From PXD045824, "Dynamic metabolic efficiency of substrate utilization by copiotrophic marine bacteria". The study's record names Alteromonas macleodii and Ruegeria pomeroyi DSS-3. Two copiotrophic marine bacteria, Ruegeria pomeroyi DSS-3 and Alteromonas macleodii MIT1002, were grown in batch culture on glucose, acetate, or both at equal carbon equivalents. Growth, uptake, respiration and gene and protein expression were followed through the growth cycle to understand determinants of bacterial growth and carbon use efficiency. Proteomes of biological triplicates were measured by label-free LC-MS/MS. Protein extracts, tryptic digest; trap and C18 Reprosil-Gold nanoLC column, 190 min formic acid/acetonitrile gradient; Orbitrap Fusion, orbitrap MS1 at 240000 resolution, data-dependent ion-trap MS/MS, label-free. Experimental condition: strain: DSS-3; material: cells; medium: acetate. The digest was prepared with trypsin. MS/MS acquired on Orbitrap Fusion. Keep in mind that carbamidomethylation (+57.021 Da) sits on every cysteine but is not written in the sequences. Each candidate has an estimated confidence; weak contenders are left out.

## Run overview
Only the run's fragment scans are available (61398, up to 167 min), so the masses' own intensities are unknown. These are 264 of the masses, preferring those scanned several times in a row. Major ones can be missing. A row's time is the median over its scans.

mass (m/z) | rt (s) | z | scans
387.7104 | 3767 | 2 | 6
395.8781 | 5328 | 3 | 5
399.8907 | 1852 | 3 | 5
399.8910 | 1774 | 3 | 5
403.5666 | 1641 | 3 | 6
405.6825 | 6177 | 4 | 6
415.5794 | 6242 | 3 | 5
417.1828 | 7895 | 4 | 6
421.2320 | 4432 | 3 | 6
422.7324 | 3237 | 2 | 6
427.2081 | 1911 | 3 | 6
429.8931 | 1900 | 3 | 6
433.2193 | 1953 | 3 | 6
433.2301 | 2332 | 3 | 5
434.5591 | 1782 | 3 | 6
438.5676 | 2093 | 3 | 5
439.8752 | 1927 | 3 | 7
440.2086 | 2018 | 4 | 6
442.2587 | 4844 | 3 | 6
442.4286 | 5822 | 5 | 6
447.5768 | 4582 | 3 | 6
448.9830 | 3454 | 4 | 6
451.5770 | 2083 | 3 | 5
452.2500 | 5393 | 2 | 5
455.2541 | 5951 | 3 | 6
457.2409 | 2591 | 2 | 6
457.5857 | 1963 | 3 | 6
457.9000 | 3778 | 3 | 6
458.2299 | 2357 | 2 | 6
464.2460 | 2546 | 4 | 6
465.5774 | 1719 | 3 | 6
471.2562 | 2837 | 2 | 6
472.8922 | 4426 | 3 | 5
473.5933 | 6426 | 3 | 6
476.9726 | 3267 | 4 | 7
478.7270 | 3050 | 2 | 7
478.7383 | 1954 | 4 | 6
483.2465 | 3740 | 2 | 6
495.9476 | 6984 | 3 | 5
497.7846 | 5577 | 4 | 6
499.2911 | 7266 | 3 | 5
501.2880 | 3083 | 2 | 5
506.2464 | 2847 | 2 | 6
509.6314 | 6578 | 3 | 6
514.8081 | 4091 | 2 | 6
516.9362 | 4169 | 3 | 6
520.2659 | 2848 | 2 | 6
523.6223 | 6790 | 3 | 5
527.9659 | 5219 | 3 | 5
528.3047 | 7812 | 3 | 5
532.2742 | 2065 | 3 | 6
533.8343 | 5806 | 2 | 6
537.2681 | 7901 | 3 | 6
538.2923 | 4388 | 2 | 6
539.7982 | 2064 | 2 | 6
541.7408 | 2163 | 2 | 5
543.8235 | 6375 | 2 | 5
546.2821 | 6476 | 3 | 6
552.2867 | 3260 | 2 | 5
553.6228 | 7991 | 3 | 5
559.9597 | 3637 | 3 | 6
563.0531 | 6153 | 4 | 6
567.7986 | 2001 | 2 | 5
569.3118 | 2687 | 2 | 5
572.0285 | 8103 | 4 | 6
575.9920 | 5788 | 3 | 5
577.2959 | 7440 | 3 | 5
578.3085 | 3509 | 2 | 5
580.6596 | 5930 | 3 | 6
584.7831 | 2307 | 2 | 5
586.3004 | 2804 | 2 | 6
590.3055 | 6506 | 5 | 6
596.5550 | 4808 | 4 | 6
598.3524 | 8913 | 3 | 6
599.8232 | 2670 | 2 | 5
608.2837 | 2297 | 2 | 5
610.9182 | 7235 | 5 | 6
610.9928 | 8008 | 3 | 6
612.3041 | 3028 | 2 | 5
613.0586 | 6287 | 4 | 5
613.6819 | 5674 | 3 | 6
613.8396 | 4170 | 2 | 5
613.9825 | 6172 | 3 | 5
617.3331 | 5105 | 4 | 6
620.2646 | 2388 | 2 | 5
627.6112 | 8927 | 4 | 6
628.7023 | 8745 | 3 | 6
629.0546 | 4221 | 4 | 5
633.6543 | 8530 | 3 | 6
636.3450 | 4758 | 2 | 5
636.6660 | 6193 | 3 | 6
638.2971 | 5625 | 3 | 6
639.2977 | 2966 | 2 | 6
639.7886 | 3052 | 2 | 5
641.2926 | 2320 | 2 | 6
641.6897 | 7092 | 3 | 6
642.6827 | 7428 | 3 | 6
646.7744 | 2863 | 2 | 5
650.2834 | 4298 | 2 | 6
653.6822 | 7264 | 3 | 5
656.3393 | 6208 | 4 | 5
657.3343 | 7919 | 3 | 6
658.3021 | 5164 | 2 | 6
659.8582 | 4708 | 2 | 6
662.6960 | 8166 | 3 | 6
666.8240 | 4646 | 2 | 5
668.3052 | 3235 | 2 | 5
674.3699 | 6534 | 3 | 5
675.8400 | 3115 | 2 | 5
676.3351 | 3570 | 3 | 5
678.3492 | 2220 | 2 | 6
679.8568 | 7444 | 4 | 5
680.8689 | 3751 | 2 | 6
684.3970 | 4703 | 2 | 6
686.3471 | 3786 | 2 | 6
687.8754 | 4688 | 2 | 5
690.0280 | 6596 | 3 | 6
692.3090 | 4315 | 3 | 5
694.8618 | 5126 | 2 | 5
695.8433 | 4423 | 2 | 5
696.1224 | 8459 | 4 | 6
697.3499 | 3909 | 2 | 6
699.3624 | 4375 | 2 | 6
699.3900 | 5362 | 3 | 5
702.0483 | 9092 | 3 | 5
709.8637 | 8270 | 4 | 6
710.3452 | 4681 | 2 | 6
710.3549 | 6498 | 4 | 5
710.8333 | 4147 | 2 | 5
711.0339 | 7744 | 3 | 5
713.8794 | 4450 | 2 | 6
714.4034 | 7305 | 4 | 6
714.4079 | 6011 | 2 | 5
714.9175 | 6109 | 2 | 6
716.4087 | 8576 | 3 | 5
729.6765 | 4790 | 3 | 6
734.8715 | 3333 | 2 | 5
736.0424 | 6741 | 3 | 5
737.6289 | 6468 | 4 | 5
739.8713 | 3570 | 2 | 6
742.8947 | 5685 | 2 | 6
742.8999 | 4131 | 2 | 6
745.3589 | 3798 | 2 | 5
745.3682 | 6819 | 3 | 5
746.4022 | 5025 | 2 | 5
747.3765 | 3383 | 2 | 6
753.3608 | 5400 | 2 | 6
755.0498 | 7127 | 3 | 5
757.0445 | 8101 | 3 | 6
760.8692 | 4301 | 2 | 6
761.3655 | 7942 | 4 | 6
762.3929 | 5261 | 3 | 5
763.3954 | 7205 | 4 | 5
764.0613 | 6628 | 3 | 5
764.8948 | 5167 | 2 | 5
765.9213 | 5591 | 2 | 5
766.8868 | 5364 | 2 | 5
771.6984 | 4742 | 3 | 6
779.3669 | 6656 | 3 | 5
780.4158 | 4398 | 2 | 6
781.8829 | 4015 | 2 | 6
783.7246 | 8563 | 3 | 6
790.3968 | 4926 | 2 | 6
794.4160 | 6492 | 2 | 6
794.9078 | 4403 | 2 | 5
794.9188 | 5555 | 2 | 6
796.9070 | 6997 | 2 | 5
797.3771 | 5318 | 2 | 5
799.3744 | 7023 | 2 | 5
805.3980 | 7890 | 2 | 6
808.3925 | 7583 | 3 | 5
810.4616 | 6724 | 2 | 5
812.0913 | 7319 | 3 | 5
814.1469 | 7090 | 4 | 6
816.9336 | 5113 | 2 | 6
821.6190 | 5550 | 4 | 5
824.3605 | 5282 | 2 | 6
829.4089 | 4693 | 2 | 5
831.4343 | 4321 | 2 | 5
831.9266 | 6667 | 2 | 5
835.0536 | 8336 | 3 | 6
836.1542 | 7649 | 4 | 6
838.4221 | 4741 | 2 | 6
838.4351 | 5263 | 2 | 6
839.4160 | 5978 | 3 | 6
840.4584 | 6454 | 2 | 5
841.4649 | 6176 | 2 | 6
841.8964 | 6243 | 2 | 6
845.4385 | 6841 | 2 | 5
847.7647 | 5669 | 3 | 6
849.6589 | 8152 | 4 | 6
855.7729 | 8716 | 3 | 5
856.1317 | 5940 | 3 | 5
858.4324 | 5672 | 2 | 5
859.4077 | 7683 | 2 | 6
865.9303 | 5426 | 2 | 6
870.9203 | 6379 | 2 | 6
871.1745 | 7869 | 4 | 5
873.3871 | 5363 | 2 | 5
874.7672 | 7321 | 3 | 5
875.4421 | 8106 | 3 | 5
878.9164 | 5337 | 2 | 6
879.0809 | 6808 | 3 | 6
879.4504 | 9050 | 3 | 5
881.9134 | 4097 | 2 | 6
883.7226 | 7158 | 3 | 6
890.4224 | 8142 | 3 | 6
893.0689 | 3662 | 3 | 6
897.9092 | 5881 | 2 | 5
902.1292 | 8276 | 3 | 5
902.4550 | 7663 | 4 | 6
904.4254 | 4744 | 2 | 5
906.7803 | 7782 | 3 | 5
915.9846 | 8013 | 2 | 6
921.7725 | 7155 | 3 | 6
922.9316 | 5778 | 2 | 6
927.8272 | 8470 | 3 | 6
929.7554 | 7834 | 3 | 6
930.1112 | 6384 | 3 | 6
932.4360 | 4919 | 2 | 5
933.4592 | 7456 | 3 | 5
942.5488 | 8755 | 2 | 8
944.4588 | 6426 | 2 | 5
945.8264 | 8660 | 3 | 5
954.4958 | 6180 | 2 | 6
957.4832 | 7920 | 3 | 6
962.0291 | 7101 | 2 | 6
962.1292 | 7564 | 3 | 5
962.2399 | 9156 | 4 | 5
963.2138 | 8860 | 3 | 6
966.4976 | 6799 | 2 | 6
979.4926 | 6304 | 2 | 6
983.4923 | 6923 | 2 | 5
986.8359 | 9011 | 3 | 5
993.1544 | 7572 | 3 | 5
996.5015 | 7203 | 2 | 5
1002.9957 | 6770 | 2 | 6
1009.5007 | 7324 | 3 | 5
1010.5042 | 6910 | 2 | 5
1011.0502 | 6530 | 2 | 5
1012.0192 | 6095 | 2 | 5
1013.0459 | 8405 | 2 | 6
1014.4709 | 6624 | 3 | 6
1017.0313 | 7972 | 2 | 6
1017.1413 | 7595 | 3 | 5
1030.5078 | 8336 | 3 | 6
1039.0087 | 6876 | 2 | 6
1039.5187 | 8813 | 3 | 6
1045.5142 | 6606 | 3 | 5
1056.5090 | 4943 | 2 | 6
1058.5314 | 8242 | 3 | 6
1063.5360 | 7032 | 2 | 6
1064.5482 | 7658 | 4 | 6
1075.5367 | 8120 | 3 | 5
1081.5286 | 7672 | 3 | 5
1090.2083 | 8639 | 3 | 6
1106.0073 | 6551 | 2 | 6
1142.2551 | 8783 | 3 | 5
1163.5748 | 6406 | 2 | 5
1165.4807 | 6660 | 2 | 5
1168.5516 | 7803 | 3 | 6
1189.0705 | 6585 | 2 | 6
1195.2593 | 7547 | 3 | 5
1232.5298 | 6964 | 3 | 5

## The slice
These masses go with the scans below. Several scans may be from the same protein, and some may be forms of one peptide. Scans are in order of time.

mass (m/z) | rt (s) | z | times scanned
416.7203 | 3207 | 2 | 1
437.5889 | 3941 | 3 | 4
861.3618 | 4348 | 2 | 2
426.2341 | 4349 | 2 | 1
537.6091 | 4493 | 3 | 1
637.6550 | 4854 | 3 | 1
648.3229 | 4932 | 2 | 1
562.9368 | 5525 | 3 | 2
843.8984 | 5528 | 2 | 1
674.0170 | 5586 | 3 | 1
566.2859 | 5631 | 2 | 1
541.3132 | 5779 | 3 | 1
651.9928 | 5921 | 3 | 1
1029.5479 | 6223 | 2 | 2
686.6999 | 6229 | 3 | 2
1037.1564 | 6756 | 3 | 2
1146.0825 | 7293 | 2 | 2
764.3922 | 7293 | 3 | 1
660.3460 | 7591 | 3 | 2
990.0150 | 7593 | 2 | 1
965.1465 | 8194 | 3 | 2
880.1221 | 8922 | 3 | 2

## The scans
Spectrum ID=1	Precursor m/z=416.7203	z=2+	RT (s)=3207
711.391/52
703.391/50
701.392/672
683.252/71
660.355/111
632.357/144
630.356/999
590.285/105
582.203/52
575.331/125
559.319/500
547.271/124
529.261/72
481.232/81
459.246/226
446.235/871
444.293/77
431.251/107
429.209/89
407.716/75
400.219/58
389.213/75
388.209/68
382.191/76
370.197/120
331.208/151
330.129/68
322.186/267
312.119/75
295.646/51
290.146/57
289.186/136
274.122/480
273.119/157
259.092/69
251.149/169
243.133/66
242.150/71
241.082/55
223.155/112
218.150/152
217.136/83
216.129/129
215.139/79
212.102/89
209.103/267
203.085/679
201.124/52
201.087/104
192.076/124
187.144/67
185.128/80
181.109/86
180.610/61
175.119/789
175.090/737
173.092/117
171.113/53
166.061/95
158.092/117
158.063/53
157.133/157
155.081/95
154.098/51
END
Peptide call: MAALGVDR - 0.99
Labelled peaks: 157.13 -> internal AL-28, 158.09 -> y_1-17, 171.11 -> internal LG, 175.09 -> a_2, 175.12 -> y_1, 185.13 -> internal AL, 203.09 -> b_2, 242.15 -> internal ALG, 273.12 -> y_2-17, 274.12 -> b_3, 290.15 -> y_2, 389.21 -> y_3, 407.72 -> precursor-18^2, 429.21 -> y_4-17, 446.24 -> y_4, 559.32 -> y_5, 630.36 -> y_6, 701.39 -> y_7
Apparently also in the isolation window: AHLHMLEEAAK, 3+, precursor 417.22. Ions: 209.10 -> b_2, 218.15 -> y_2, 289.19 -> y_3, 322.19 -> b_3, 459.25 -> b_4, 547.27 -> y_5, 590.29 -> b_5, 660.36 -> y_6

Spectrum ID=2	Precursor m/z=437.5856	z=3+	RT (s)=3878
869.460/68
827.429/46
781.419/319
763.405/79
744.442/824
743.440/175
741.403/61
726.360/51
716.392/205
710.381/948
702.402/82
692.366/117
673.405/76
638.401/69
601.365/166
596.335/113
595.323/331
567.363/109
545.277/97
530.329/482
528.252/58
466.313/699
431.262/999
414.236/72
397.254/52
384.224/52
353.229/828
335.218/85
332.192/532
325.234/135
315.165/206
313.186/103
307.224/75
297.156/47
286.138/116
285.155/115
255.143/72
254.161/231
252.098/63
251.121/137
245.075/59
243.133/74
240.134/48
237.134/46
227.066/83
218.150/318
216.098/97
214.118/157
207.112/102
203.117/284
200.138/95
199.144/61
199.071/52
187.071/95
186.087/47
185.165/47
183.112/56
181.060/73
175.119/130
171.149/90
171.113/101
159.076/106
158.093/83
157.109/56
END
Peptide call: RPVLEDAVVNAK - 0.99
Labelled peaks: 158.09 -> internal NA-28, 159.08 -> internal DA-28, 171.11 -> internal AV, 171.15 -> internal VV-28, 186.09 -> internal NA, 187.07 -> internal DA, 199.14 -> internal VV, 200.14 -> y_2-18, 214.12 -> internal VN, 218.15 -> y_2, 227.07 -> internal ED-18, 237.13 -> b_2-17, 243.13 -> internal LE, 245.08 -> internal ED, 254.16 -> b_2, 285.16 -> internal VNA, 286.14 -> internal DAV, 313.19 -> internal VVN, 315.17 -> y_3-17, 325.23 -> a_3, 332.19 -> y_3, 335.22 -> b_3-18, 353.23 -> b_3, 384.22 -> internal AVVN, 414.24 -> y_4-17, 431.26 -> y_4, 466.31 -> b_4, 530.33 -> y_5, 601.37 -> y_6, 692.37 -> b_6-18, 710.38 -> b_6, 716.39 -> y_7, 763.41 -> b_7-18, 781.42 -> b_7, 827.43 -> y_8-18

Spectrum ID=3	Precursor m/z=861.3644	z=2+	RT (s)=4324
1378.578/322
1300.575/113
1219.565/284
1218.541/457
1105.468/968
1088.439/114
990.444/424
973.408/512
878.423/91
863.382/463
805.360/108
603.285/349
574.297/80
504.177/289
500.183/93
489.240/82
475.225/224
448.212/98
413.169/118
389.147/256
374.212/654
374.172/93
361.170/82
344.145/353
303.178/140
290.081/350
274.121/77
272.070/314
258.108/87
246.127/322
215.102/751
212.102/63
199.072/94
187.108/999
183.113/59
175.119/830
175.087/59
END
Peptide call: none found

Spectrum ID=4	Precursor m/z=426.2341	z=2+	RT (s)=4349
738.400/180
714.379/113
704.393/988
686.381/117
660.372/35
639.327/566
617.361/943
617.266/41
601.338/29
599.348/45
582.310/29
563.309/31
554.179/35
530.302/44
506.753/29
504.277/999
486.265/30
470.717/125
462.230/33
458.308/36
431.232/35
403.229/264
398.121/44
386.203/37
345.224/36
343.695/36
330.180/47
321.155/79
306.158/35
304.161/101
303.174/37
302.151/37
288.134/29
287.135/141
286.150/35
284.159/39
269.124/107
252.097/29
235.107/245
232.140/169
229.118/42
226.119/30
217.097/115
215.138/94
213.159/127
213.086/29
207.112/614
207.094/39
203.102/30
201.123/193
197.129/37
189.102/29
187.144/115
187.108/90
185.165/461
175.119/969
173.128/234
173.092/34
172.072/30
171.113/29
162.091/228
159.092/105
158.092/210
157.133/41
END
Peptide call: FSLTVER - 0.99
Labelled peaks: 158.09 -> y_1-17, 173.13 -> internal SL-28, 175.12 -> y_1, 187.14 -> internal LT-28, 197.13 -> internal LT-18, 201.12 -> internal SL, 207.11 -> a_2, 215.14 -> internal LT, 217.10 -> b_2-18, 229.12 -> internal VE, 235.11 -> b_2, 286.15 -> y_2-18, 287.14 -> y_2-17, 304.16 -> y_2, 330.18 -> b_3-18, 343.70 -> y_6-18^2, 386.20 -> y_3-17, 403.23 -> y_3, 431.23 -> b_4-18, 486.27 -> y_4-18, 504.28 -> y_4, 530.30 -> b_5-18, 599.35 -> y_5-18, 617.36 -> y_5, 686.38 -> y_6-18, 704.39 -> y_6

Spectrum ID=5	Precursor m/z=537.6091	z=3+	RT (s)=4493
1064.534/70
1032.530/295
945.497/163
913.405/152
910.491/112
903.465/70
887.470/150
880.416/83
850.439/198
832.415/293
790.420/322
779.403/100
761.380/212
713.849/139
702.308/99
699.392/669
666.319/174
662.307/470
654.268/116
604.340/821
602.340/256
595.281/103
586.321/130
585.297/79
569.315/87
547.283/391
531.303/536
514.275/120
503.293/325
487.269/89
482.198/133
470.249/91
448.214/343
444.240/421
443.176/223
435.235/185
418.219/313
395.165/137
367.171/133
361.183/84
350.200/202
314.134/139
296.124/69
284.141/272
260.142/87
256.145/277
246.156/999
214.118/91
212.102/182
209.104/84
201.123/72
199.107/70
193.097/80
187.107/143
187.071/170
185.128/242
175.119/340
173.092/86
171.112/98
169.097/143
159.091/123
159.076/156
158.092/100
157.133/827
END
Peptide call: ALGEAHSLAVDVSDAR - 0.99
Labelled peaks: 157.13 -> a_2, 158.09 -> y_1-17, 175.12 -> y_1, 185.13 -> b_2, 246.16 -> y_2, 361.18 -> y_3, 395.17 -> internal GEAH, 448.21 -> y_4, 547.28 -> y_5, 585.30 -> y_11^2, 662.31 -> y_6, 666.32 -> b_7, 713.85 -> y_14^2, 761.38 -> y_7, 779.40 -> b_8, 832.42 -> y_8, 850.44 -> b_9, 945.50 -> y_9, 1032.53 -> y_10, 1064.53 -> b_11

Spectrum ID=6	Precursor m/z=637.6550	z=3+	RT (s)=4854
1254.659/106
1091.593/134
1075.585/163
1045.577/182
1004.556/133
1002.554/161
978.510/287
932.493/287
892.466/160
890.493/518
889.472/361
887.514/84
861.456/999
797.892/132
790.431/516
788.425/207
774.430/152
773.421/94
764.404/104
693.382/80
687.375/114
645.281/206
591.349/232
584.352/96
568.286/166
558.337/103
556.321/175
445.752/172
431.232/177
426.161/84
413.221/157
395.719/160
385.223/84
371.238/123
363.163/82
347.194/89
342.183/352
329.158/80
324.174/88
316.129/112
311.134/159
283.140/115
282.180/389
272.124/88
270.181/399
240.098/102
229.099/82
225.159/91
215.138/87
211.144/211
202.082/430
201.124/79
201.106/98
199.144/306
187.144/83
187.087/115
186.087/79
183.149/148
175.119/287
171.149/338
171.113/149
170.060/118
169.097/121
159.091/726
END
Peptide call: AAWEQAYLSTPHGQPVR - 0.99
Labelled peaks: 159.09 -> immonium W, 175.12 -> y_1, 283.14 -> internal GQP, 329.16 -> b_3, 347.19 -> y_6^2, 363.16 -> internal QAY, 371.24 -> y_3, 395.72 -> y_7^2, 556.32 -> y_5, 693.38 -> y_6, 790.43 -> y_7, 978.51 -> y_9, 1091.59 -> y_10, 1254.66 -> y_11
Apparently also in the isolation window: IGVLTTEVVNAR, 2+, precursor 636.37. Ions: 171.11 -> b_2, 270.18 -> b_3, 558.34 -> y_5, 687.38 -> y_6, 788.43 -> y_7, 889.47 -> y_8, 1002.55 -> y_9

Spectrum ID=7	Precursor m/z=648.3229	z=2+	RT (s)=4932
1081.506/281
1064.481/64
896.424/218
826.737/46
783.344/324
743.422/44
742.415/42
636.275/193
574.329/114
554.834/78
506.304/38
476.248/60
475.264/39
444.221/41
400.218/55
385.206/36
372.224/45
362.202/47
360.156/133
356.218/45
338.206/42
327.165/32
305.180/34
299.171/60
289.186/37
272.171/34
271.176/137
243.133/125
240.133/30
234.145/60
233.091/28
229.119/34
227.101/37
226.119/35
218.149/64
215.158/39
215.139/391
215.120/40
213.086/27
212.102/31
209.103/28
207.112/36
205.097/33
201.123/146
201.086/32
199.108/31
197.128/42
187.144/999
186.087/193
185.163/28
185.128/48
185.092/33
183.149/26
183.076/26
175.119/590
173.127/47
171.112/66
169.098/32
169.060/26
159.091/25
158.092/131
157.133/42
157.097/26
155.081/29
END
Peptide call: TLGQLFCNGSAK - 0.99
Labelled peaks: 158.09 -> internal GQ-28, 171.11 -> internal LG, 186.09 -> internal GQ, 187.14 -> a_2, 197.13 -> b_2-18, 201.12 -> y_2-17, 215.14 -> b_2, 218.15 -> y_2, 299.17 -> internal LGQ, 305.18 -> y_3, 362.20 -> y_4, 372.22 -> a_4, 400.22 -> b_4, 476.25 -> y_5, 636.28 -> y_6, 783.34 -> y_7, 896.42 -> y_8, 1064.48 -> y_10-17, 1081.51 -> y_10

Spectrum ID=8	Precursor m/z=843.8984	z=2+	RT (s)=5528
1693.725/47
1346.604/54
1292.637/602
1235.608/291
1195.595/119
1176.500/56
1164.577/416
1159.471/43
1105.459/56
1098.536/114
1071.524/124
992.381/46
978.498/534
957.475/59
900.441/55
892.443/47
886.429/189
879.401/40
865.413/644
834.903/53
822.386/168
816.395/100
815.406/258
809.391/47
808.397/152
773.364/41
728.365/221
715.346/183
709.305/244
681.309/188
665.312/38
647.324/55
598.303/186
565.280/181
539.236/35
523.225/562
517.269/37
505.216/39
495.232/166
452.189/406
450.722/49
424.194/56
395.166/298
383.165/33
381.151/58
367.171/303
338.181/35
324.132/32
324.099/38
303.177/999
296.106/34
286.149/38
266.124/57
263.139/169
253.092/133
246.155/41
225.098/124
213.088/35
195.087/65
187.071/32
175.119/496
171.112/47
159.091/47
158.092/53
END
Peptide call: AADHGAWLGSGVFDGAR - 0.99
Labelled peaks: 158.09 -> y_1-17, 159.09 -> immonium W, 171.11 -> internal LG, 175.12 -> y_1, 187.07 -> internal AD, 195.09 -> internal HG, 225.10 -> internal DH-28, 246.16 -> y_2, 253.09 -> internal DH, 266.12 -> internal HGA, 286.15 -> y_3-17, 303.18 -> y_3, 324.13 -> internal ADH, 367.17 -> a_4, 381.15 -> internal ADHG, 395.17 -> b_4, 424.19 -> a_5, 452.19 -> b_5, 495.23 -> a_6, 505.22 -> b_6-18, 523.23 -> b_6, 681.31 -> a_7, 709.31 -> b_7, 715.35 -> y_14^2, 808.40 -> y_8, 822.39 -> b_8, 834.90 -> precursor-18^2, 865.41 -> y_9, 879.40 -> b_9, 978.50 -> y_10, 1164.58 -> y_11, 1235.61 -> y_12, 1292.64 -> y_13

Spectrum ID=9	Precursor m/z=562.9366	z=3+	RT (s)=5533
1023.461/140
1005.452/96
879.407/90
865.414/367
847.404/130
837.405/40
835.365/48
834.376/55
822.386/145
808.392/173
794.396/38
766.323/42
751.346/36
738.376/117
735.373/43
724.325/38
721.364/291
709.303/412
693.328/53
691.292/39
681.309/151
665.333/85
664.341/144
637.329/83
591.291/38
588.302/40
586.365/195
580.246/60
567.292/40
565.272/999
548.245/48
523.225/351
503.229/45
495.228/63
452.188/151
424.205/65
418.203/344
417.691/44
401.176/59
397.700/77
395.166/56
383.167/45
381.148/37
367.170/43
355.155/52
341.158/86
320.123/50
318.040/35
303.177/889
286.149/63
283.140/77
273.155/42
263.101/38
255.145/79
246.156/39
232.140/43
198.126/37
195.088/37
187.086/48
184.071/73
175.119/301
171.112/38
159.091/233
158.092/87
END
Same neutral mass as scan 8, at another charge and at about the same time. Shared peaks include that scan's b_7, b_8, b_9, y_1, y_2, y_3, y_8 and y_9.
Peptide call: AADHGAWLGSGVFDGAR - 0.99
Labelled peaks: 158.09 -> y_1-17, 159.09 -> immonium W, 171.11 -> internal LG, 175.12 -> y_1, 195.09 -> internal HG, 246.16 -> y_2, 263.10 -> internal FD, 283.14 -> y_5^2, 286.15 -> y_3-17, 303.18 -> y_3, 320.12 -> internal FDG, 355.16 -> b_7^2, 367.17 -> a_4, 381.15 -> internal ADHG, 395.17 -> b_4, 401.18 -> y_4-17, 418.20 -> y_4, 424.21 -> y_9-18^2, 452.19 -> b_5, 495.23 -> a_6, 503.23 -> b_11-18^2, 523.23 -> b_6, 548.25 -> y_5-17, 565.27 -> y_5, 664.34 -> y_6, 681.31 -> a_7, 691.29 -> b_7-18, 709.30 -> b_7, 721.36 -> y_7, 794.40 -> a_8, 808.39 -> y_8, 822.39 -> b_8, 847.40 -> y_9-18, 865.41 -> y_9, 879.41 -> b_9, 1005.45 -> b_11-18, 1023.46 -> b_11
Apparently also in the isolation window: TGHSPDPAALTAYLDR, 3+, precursor 562.28. Ions: 383.17 -> b_4, 637.33 -> y_5, 738.38 -> y_6, 834.38 -> b_9

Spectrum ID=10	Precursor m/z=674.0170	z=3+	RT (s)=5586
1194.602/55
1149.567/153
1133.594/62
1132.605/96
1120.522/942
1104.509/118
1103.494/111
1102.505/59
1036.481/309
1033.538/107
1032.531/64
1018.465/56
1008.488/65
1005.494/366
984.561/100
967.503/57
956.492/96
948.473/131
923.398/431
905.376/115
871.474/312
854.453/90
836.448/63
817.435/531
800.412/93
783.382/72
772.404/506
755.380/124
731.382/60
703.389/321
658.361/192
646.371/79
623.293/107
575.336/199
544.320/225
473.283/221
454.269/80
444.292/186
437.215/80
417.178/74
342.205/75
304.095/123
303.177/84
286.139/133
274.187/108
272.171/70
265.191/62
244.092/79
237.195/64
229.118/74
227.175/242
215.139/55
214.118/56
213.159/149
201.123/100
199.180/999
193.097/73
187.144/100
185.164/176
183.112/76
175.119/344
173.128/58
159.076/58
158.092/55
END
Peptide call: EVAHWGGADILVNNAGIQR - 0.99
Labelled peaks: 158.09 -> y_1-17, 175.12 -> y_1, 201.12 -> a_2, 229.12 -> b_2, 244.09 -> internal GAD, 303.18 -> y_2, 437.22 -> b_4, 473.28 -> y_4, 544.32 -> y_5, 623.29 -> b_5, 658.36 -> y_6, 755.38 -> y_7-17, 772.40 -> y_7, 854.45 -> y_8-17, 871.47 -> y_8, 923.40 -> b_9, 984.56 -> y_9, 1008.49 -> a_10, 1018.47 -> b_10-18, 1036.48 -> b_10, 1149.57 -> b_11

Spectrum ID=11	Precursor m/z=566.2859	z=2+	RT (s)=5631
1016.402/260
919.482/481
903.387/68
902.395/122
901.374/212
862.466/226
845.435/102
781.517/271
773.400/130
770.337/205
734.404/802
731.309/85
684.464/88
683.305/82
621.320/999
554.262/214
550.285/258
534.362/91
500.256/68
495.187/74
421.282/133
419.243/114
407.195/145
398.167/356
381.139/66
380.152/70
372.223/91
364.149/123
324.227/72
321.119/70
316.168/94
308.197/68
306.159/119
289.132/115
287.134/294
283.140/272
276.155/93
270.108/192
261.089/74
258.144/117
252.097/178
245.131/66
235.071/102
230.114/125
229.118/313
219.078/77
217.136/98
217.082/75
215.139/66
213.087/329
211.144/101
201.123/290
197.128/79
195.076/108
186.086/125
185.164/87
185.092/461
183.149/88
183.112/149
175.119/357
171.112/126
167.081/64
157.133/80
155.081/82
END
Peptide call: DPGQIAMLMR - 0.99
Labelled peaks: 155.08 -> internal PG, 175.12 -> y_1, 185.09 -> a_2, 186.09 -> internal GQ, 195.08 -> b_2-18, 213.09 -> b_2, 217.14 -> internal ML-28, 245.13 -> internal ML, 252.10 -> b_3-18, 270.11 -> b_3, 283.14 -> internal PGQ, 289.13 -> y_2-17, 306.16 -> y_2, 316.17 -> internal IAM, 380.15 -> b_4-18, 381.14 -> b_4-17, 398.17 -> b_4, 419.24 -> y_3, 500.26 -> y_9-17^2, 550.29 -> y_4, 621.32 -> y_5, 734.40 -> y_6, 845.44 -> y_7-17, 862.47 -> y_7, 919.48 -> y_8
Apparently also in the isolation window: IDMSEFMEK, 2+, precursor 565.25. Ions: 229.12 -> b_2, 276.16 -> y_2, 407.20 -> y_3, 554.26 -> y_4, 683.31 -> y_5, 770.34 -> y_6, 901.37 -> y_7, 1016.40 -> y_8

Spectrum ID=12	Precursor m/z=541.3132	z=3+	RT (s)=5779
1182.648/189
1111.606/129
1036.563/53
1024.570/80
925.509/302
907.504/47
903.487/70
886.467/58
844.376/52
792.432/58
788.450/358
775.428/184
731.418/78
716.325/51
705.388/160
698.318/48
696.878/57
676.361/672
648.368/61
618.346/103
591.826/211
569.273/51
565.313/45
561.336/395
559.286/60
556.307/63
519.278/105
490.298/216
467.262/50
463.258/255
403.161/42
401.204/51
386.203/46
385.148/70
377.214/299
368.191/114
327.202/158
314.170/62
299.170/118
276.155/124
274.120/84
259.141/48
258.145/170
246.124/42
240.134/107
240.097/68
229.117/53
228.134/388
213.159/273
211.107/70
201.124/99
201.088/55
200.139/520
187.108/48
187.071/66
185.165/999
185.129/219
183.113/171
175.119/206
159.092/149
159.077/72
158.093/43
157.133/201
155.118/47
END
Peptide call: VINIASVHGLVGSVEK - 0.99
Labelled peaks: 159.08 -> internal AS, 185.17 -> a_2, 187.11 -> internal SV, 200.14 -> internal IN-28, 201.12 -> internal VE-28, 211.11 -> internal VE-18, 213.16 -> b_2, 228.13 -> internal IN, 229.12 -> internal VE, 258.15 -> y_2-18, 276.16 -> y_2, 299.17 -> internal NIA, 327.20 -> b_3, 386.20 -> internal NIAS, 463.26 -> y_9^2, 519.28 -> y_5, 556.31 -> y_11^2, 591.83 -> y_12^2, 618.35 -> y_6, 648.37 -> y_13^2, 696.88 -> y_14-17^2, 705.39 -> y_14^2, 788.45 -> y_8, 907.50 -> y_9-18, 925.51 -> y_9, 1024.57 -> y_10, 1111.61 -> y_11, 1182.65 -> y_12
Apparently also in the isolation window: LAESWEQVDALTTR, 3+, precursor 540.27. Ions: 175.12 -> y_1, 185.13 -> b_2, 314.17 -> b_3, 377.21 -> y_3, 401.20 -> b_4, 490.30 -> y_4, 561.34 -> y_5, 676.36 -> y_6, 716.33 -> b_6, 775.43 -> y_7, 903.49 -> y_8

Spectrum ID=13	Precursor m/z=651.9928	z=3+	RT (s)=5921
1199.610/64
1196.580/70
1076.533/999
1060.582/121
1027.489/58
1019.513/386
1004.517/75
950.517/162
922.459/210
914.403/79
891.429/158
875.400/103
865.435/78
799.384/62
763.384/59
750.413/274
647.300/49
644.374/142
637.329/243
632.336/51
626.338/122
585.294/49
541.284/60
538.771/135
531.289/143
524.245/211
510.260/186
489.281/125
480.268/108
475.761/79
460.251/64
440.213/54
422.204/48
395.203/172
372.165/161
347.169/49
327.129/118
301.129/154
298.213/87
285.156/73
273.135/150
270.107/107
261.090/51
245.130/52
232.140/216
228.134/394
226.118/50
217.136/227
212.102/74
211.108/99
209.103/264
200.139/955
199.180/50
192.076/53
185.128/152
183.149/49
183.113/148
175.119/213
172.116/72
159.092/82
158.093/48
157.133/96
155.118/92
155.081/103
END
Peptide call: FFAGDLRDPGQIAM(ox)LMR - 0.35; FFAGDLRDPGQIAMLM(ox)R - 0.20
Labelled peaks (top candidate): 158.09 -> y_1-17, 510.26 -> b_9^2, 538.77 -> b_10^2, 637.33 -> y_5, 750.41 -> y_6, 922.46 -> b_8, 1019.51 -> b_9, 1076.53 -> b_10

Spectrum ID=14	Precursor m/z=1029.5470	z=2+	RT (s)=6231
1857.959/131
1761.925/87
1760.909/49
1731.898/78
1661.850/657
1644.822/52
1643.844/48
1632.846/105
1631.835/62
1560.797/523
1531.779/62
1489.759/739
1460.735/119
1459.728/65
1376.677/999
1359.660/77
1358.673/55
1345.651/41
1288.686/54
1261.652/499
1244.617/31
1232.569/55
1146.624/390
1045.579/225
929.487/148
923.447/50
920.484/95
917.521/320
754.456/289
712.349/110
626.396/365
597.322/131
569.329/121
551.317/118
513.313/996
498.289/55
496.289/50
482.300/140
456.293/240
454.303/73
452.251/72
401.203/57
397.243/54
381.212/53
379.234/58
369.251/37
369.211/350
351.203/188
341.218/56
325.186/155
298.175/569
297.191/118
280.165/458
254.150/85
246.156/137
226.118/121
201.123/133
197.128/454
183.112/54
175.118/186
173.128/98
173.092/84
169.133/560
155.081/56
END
Peptide call: VTPVTALDDTQYQIGPIAR - 0.99
Labelled peaks: 155.08 -> internal GP, 169.13 -> internal PV-28, 173.09 -> internal TA, 173.13 -> a_2, 175.12 -> y_1, 183.11 -> b_2-18, 197.13 -> internal PV, 201.12 -> b_2, 246.16 -> y_2, 280.17 -> b_3-18, 298.18 -> b_3, 369.21 -> internal PVTA, 369.25 -> a_4, 379.23 -> b_4-18, 397.24 -> b_4, 401.20 -> internal TALD, 456.29 -> y_4, 482.30 -> internal PVTAL, 496.29 -> y_5-17, 498.29 -> b_5, 513.31 -> y_5, 551.32 -> b_6-18, 569.33 -> b_6, 597.32 -> internal PVTALD, 626.40 -> y_6, 754.46 -> y_7, 917.52 -> y_8, 920.48 -> y_17-18^2, 929.49 -> y_17^2, 1045.58 -> y_9, 1146.62 -> y_10, 1244.62 -> y_11-17, 1261.65 -> y_11, 1358.67 -> y_12-18, 1359.66 -> y_12-17, 1376.68 -> y_12, 1489.76 -> y_13, 1560.80 -> y_14, 1643.84 -> y_15-18, 1644.82 -> y_15-17, 1661.85 -> y_15, 1760.91 -> y_16, 1761.93 -> y_16 iso1, 1857.96 -> y_17

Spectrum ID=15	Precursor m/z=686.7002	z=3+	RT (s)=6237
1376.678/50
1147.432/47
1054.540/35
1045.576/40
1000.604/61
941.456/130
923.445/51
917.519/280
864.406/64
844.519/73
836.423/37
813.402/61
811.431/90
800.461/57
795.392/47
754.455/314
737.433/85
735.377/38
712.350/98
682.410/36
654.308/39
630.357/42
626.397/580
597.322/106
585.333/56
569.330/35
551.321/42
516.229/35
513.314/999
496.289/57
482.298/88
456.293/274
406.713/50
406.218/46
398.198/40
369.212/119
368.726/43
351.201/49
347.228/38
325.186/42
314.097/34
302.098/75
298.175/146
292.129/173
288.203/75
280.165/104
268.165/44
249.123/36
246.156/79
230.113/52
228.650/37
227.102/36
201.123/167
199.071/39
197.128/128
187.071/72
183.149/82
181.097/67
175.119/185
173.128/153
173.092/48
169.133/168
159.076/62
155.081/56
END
Same neutral mass as scan 14, in a different charge state and at about the same time. Recurring here: scan 14's y_2, y_4, y_5, y_6, y_7, y_8, y_9 and y_12.
Peptide call: VTPVTALDDTQYQIGPIAR - 0.99
Labelled peaks: 155.08 -> internal GP, 169.13 -> internal PV-28, 173.09 -> internal TA, 173.13 -> a_2, 175.12 -> y_1, 197.13 -> internal PV, 201.12 -> b_2, 228.65 -> y_4^2, 230.11 -> internal TQ, 246.16 -> y_2, 268.17 -> internal IGP, 280.17 -> b_3-18, 292.13 -> internal QY, 298.18 -> b_3, 369.21 -> internal PVTA, 456.29 -> y_4, 482.30 -> internal PVTAL, 496.29 -> y_5-17, 513.31 -> y_5, 551.32 -> b_6-18, 569.33 -> b_6, 597.32 -> internal PVTALD, 626.40 -> y_6, 682.41 -> b_7, 737.43 -> y_7-17, 754.46 -> y_7, 917.52 -> y_8, 1045.58 -> y_9, 1376.68 -> y_12

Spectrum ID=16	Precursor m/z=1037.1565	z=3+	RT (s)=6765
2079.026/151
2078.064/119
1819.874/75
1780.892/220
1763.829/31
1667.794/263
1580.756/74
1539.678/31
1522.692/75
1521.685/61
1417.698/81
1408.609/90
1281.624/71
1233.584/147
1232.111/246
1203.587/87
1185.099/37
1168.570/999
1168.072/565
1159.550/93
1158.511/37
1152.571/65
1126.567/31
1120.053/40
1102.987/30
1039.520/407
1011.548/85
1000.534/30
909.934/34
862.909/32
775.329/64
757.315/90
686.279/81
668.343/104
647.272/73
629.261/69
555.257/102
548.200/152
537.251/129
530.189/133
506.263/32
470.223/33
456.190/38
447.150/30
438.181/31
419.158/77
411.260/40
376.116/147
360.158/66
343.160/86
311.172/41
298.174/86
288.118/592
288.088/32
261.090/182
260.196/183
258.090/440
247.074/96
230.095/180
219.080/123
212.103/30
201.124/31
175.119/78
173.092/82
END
Peptide call: no reliable match

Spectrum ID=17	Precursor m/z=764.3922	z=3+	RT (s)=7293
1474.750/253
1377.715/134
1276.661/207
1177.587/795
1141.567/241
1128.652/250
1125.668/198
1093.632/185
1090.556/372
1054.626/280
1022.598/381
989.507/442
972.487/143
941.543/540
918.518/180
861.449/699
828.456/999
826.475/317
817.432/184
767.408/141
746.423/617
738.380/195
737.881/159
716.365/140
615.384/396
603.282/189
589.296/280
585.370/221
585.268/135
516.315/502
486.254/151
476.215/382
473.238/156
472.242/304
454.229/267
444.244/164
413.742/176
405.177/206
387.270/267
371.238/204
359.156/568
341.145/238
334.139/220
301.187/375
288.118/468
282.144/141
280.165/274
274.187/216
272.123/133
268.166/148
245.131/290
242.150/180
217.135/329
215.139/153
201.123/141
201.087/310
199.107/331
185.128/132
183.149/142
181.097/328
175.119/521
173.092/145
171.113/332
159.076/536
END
Peptide call: SAEALMLTPTVSTQDMVEIVR - 0.99
Labelled peaks: 159.08 -> b_2, 171.11 -> internal TP-28, 173.09 -> internal AE-28, 175.12 -> y_1, 181.10 -> internal TP-18, 185.13 -> internal AL, 199.11 -> internal TP, 201.09 -> internal AE, 201.12 -> internal TV, 215.14 -> internal LT, 217.14 -> internal LM-28, 245.13 -> internal LM, 272.12 -> internal AEA, 274.19 -> y_2, 288.12 -> b_3, 341.15 -> b_4-18, 359.16 -> b_4, 387.27 -> y_3, 444.24 -> a_5, 454.23 -> b_5-18, 472.24 -> b_5, 486.25 -> y_8-18^2, 516.32 -> y_4, 585.27 -> b_6-18, 589.30 -> y_10^2, 603.28 -> b_6, 615.38 -> y_5, 716.37 -> b_7, 737.88 -> y_13^2, 738.38 -> y_13^2 iso1, 746.42 -> y_6, 861.45 -> y_7, 972.49 -> y_8-17, 989.51 -> y_8, 1090.56 -> y_9, 1177.59 -> y_10, 1276.66 -> y_11, 1377.72 -> y_12, 1474.75 -> y_13

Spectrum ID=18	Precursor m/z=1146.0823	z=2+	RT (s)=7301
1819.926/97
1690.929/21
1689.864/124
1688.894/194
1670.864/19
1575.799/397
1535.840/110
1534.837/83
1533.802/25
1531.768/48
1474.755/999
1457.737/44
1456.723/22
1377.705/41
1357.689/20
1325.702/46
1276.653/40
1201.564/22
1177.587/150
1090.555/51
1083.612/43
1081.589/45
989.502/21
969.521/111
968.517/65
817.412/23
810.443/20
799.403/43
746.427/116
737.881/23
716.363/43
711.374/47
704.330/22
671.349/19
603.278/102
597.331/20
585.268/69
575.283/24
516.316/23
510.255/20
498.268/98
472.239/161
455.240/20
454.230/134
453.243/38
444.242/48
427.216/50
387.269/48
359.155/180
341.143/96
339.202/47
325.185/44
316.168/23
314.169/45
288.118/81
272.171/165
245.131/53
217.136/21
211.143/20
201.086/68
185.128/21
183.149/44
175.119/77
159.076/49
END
Same neutral mass as scan 17, in a different charge state and at about the same time. Shared peaks include that scan's y_6, y_8, y_9, y_10, y_11, y_12, y_13 and y_13^2.
Peptide call: SAEALMLTPTVSTQDMVEIVR - 0.99
Labelled peaks: 159.08 -> b_2, 175.12 -> y_1, 185.13 -> internal AL, 201.09 -> internal AE, 217.14 -> internal LM-28, 245.13 -> internal LM, 288.12 -> b_3, 314.17 -> internal EAL, 316.17 -> internal ALM, 341.14 -> b_4-18, 359.16 -> b_4, 387.27 -> y_3, 444.24 -> a_5, 454.23 -> b_5-18, 472.24 -> b_5, 516.32 -> y_4, 575.28 -> a_6, 585.27 -> b_6-18, 603.28 -> b_6, 716.36 -> b_7, 737.88 -> y_13^2, 746.43 -> y_6, 799.40 -> b_8-18, 817.41 -> b_8, 989.50 -> y_8, 1090.56 -> y_9, 1177.59 -> y_10, 1276.65 -> y_11, 1377.71 -> y_12, 1457.74 -> y_13-17, 1474.76 -> y_13, 1575.80 -> y_14, 1670.86 -> y_15-18, 1688.89 -> y_15, 1819.93 -> y_16

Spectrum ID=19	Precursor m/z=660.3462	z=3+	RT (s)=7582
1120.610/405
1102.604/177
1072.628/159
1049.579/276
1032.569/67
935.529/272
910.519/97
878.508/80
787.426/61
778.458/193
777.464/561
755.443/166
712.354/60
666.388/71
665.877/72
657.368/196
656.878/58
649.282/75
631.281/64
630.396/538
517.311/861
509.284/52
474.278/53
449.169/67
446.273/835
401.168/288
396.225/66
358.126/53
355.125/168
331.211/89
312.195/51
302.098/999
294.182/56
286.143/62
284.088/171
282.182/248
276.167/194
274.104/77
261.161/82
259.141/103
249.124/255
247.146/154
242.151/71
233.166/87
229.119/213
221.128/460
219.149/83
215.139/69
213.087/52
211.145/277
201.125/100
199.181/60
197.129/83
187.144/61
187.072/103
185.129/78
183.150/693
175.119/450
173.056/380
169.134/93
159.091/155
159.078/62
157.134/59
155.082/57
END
Peptide call: DGEVFTPIANGTFLAGITR - 0.99
Labelled peaks: 157.13 -> internal IA-28, 159.08 -> internal GT, 173.06 -> b_2, 175.12 -> y_1, 183.15 -> internal PI-28, 185.13 -> internal IA, 187.07 -> internal GE, 187.14 -> internal IT-28, 197.13 -> internal IT-18, 201.13 -> internal EV-28, 211.15 -> internal PI, 215.14 -> internal IT, 219.15 -> internal VF-28, 221.13 -> internal FT-28, 229.12 -> internal EV, 233.17 -> internal FL-28, 242.15 -> internal LAG, 247.15 -> internal VF, 249.12 -> internal FT, 259.14 -> y_2-17, 261.16 -> internal FL, 274.10 -> a_3, 276.17 -> y_2, 282.18 -> internal PIA, 284.09 -> b_3-18, 294.18 -> internal TPI-18, 302.10 -> b_3, 312.20 -> internal TPI, 396.23 -> internal PIAN, 401.17 -> b_4, 446.27 -> y_4, 517.31 -> y_5, 630.40 -> y_6, 631.28 -> b_6-18, 649.28 -> b_6, 656.88 -> y_13-18^2, 657.37 -> y_13-17^2, 665.88 -> y_13^2, 777.46 -> y_7, 878.51 -> y_8, 935.53 -> y_9, 1049.58 -> y_10, 1102.60 -> y_11-18, 1120.61 -> y_11

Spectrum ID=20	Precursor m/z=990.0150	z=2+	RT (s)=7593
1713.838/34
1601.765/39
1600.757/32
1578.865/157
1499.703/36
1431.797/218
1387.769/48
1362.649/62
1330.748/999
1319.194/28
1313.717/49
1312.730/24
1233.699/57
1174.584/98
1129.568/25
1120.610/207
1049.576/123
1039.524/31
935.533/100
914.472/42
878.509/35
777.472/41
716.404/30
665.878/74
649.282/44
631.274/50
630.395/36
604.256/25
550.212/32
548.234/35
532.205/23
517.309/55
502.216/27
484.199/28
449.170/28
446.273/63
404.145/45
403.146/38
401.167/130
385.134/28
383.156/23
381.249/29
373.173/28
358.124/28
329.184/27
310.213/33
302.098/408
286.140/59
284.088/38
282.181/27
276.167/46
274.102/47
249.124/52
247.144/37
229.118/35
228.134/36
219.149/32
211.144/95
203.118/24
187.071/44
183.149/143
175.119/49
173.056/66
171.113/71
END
The same neutral mass as scan 19, in a different charge state and at about the same time. Shared peaks include scan 19's y_4, y_5, y_6, y_8, y_9, y_10, y_11 and y_13^2.
Peptide call: DGEVFTPIANGTFLAGITR - 0.99
Labelled peaks: 173.06 -> b_2, 175.12 -> y_1, 183.15 -> internal PI-28, 187.07 -> internal GE, 211.14 -> internal PI, 219.15 -> internal VF-28, 229.12 -> internal EV, 247.14 -> internal VF, 249.12 -> internal FT, 274.10 -> a_3, 276.17 -> y_2, 282.18 -> internal PIA, 284.09 -> b_3-18, 286.14 -> internal GEV, 302.10 -> b_3, 373.17 -> a_4, 383.16 -> b_4-18, 401.17 -> b_4, 446.27 -> y_4, 517.31 -> y_5, 548.23 -> b_5, 630.40 -> y_6, 631.27 -> b_6-18, 649.28 -> b_6, 665.88 -> y_13^2, 716.40 -> y_14^2, 878.51 -> y_8, 935.53 -> y_9, 1049.58 -> y_10, 1120.61 -> y_11, 1233.70 -> y_12, 1312.73 -> y_13-18, 1313.72 -> y_13-17, 1330.75 -> y_13, 1431.80 -> y_14, 1578.87 -> y_15
Apparently also in the isolation window: VAGTPIVALESTIITHGMPYPQNVETAR, 3+, precursor 989.18. Ions: 171.11 -> b_2, 228.13 -> b_3, 329.18 -> b_4, 914.47 -> y_8, 1174.58 -> y_10, 1362.65 -> y_12, 1499.70 -> y_13, 1600.76 -> y_14, 1713.84 -> y_15

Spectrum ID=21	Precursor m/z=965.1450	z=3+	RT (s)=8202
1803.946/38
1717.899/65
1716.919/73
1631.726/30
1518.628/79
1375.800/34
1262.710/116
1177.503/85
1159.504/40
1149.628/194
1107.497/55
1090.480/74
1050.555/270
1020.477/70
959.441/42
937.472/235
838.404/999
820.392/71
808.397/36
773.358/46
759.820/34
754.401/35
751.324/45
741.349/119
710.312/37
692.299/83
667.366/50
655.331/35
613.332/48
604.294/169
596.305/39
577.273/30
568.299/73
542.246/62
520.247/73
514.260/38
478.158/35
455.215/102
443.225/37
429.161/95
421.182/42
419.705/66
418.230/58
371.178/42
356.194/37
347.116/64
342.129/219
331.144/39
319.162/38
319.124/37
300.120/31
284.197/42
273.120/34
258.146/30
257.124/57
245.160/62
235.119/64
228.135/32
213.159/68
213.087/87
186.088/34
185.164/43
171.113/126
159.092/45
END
Peptide call: VAGQSGLCWMSPDELLVLVPHGEVGDK - 0.99
Labelled peaks: 159.09 -> immonium W, 171.11 -> b_2, 185.16 -> internal LV-28, 186.09 -> internal GQ, 213.09 -> internal PD, 213.16 -> internal LV, 228.14 -> b_3, 235.12 -> internal PH, 257.12 -> internal AGQ, 258.15 -> internal SGL, 273.12 -> internal GQS, 300.12 -> internal SPD, 319.12 -> internal CW-28, 319.16 -> y_3, 331.14 -> internal GLC, 342.13 -> internal PDE, 347.12 -> internal CW, 356.19 -> b_4, 371.18 -> y_7^2, 418.23 -> y_4, 419.71 -> y_8^2, 421.18 -> internal PHGE, 429.16 -> internal SPDE, 443.23 -> b_5, 455.22 -> internal PDEL, 478.16 -> internal CWM, 520.25 -> internal PHGEV, 568.30 -> internal PDELL, 577.27 -> internal PHGEVG, 596.31 -> b_7-17, 604.29 -> y_6, 613.33 -> b_7, 667.37 -> internal PDELLV, 741.35 -> y_7, 773.36 -> b_8, 820.39 -> y_8-18, 838.40 -> y_8, 937.47 -> y_9, 959.44 -> b_9, 1050.56 -> y_10, 1090.48 -> b_10, 1149.63 -> y_11, 1159.50 -> b_11-18, 1177.50 -> b_11, 1262.71 -> y_12, 1375.80 -> y_13, 1518.63 -> b_14, 1631.73 -> b_15, 1716.92 -> y_16, 1803.95 -> y_17

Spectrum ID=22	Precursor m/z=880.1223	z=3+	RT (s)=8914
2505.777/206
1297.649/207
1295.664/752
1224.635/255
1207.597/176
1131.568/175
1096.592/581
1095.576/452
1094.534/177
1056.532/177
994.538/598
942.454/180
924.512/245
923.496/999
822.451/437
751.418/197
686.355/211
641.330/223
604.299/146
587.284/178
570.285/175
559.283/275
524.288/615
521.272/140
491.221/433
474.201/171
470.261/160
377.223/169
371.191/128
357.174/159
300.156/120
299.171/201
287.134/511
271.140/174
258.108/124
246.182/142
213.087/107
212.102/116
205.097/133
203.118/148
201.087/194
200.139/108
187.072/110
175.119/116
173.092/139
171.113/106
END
Peptide call: GFTNALVADALGNVAETATANIFMVK - 0.99
Labelled peaks: 171.11 -> internal VA, 173.09 -> internal TA, 187.07 -> internal AD, 201.09 -> internal AE, 205.10 -> b_2, 246.18 -> y_2, 258.11 -> internal ADA, 271.14 -> internal GNV, 287.13 -> internal TNA, 299.17 -> internal NAL, 300.16 -> internal DAL, 357.17 -> internal VADA, 371.19 -> internal ADAL, 377.22 -> y_3, 474.20 -> b_5-17, 491.22 -> b_5, 524.29 -> y_4, 587.28 -> b_6-17, 604.30 -> b_6, 686.36 -> b_7-17, 751.42 -> y_6, 822.45 -> y_7, 923.50 -> y_8, 942.45 -> b_10-18, 994.54 -> y_9, 1056.53 -> b_11-17, 1095.58 -> y_10, 1207.60 -> y_11-17, 1224.64 -> y_11, 1295.66 -> y_12

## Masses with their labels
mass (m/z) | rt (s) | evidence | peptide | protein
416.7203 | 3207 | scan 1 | MAALGVDR | 3-hydroxybutyrate dehydrogenase, putative (Q5LUN8)
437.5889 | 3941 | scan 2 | RPVLEDAVVNAK | Probable branched-chain-amino-acid aminotransferase (Q5LXH5)
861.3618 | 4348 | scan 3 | unlabelled | -
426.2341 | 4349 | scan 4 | FSLTVER | NAD(FAD)-utilizing dehydrogenase (Q5LU70)
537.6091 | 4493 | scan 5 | ALGEAHSLAVDVSDAR | Sarcosine oxidase, gamma subunit family (Q5LQY8)
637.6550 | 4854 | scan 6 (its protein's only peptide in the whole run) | AAWEQAYLSTPHGQPVR | Nitrile hydratase beta subunit-like N-terminal domain-containing protein (Q5LTU6) (rests on one peptide)
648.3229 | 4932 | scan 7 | TLGQLFCNGSAK | NAD(FAD)-utilizing dehydrogenase (Q5LU70)
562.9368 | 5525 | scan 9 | AADHGAWLGSGVFDGAR | Probable branched-chain-amino-acid aminotransferase (Q5LXH5)
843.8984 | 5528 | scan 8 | AADHGAWLGSGVFDGAR | Probable branched-chain-amino-acid aminotransferase (Q5LXH5)
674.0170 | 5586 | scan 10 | EVAHWGGADILVNNAGIQR | 3-hydroxybutyrate dehydrogenase, putative (Q5LUN8)
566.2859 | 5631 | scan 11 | DPGQIAMLMR | 3-hydroxybutyrate dehydrogenase, putative (Q5LUN8)
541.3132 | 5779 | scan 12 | VINIASVHGLVGSVEK | 3-hydroxybutyrate dehydrogenase, putative (Q5LUN8)
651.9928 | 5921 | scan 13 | FFAGDLRDPGQIAM(ox)LMR (only a guess) | 3-hydroxybutyrate dehydrogenase, putative (Q5LUN8), if the peptide is right
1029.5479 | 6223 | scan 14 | VTPVTALDDTQYQIGPIAR | Probable branched-chain-amino-acid aminotransferase (Q5LXH5)
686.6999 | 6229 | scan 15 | VTPVTALDDTQYQIGPIAR | Probable branched-chain-amino-acid aminotransferase (Q5LXH5)
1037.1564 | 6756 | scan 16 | unlabelled | -
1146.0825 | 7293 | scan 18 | SAEALMLTPTVSTQDMVEIVR | Probable branched-chain-amino-acid aminotransferase (Q5LXH5)
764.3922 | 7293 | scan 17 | SAEALMLTPTVSTQDMVEIVR | Probable branched-chain-amino-acid aminotransferase (Q5LXH5)
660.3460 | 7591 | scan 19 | DGEVFTPIANGTFLAGITR | Probable branched-chain-amino-acid aminotransferase (Q5LXH5)
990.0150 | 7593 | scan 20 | DGEVFTPIANGTFLAGITR | Probable branched-chain-amino-acid aminotransferase (Q5LXH5)
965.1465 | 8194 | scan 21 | VAGQSGLCWMSPDELLVLVPHGEVGDK | Sarcosine oxidase, gamma subunit family (Q5LQY8)
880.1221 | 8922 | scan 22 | GFTNALVADALGNVAETATANIFMVK | Probable branched-chain-amino-acid aminotransferase (Q5LXH5)

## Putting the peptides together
- Scans 1, 10, 11 and 12: 4 peptides of 3-hydroxybutyrate dehydrogenase, putative (SPO1015, Q5LUN8). These scans cover residues 68-96, 138-153 and 208-215 of its 267 residues. Scan 13 may belong here too.
- Scans 2, 8, 9, 14, 15, 17, 18, 19, 20 and 22: 6 peptides of Probable branched-chain-amino-acid aminotransferase (SPO0388, Q5LXH5). These scans cover residues 25-41, 60-80, 142-153, 172-216 and 255-273 of its 287 residues.
- Scans 4 and 7: 2 peptides of NAD(FAD)-utilizing dehydrogenase (SPO1188, Q5LU70). These scans cover residues 105-116 and 149-155 of its 406 residues.
- Scans 5 and 21: 2 peptides of Sarcosine oxidase, gamma subunit family (SPO2344, Q5LQY8). These scans cover residues 59-85 and 92-107 of its 188 residues.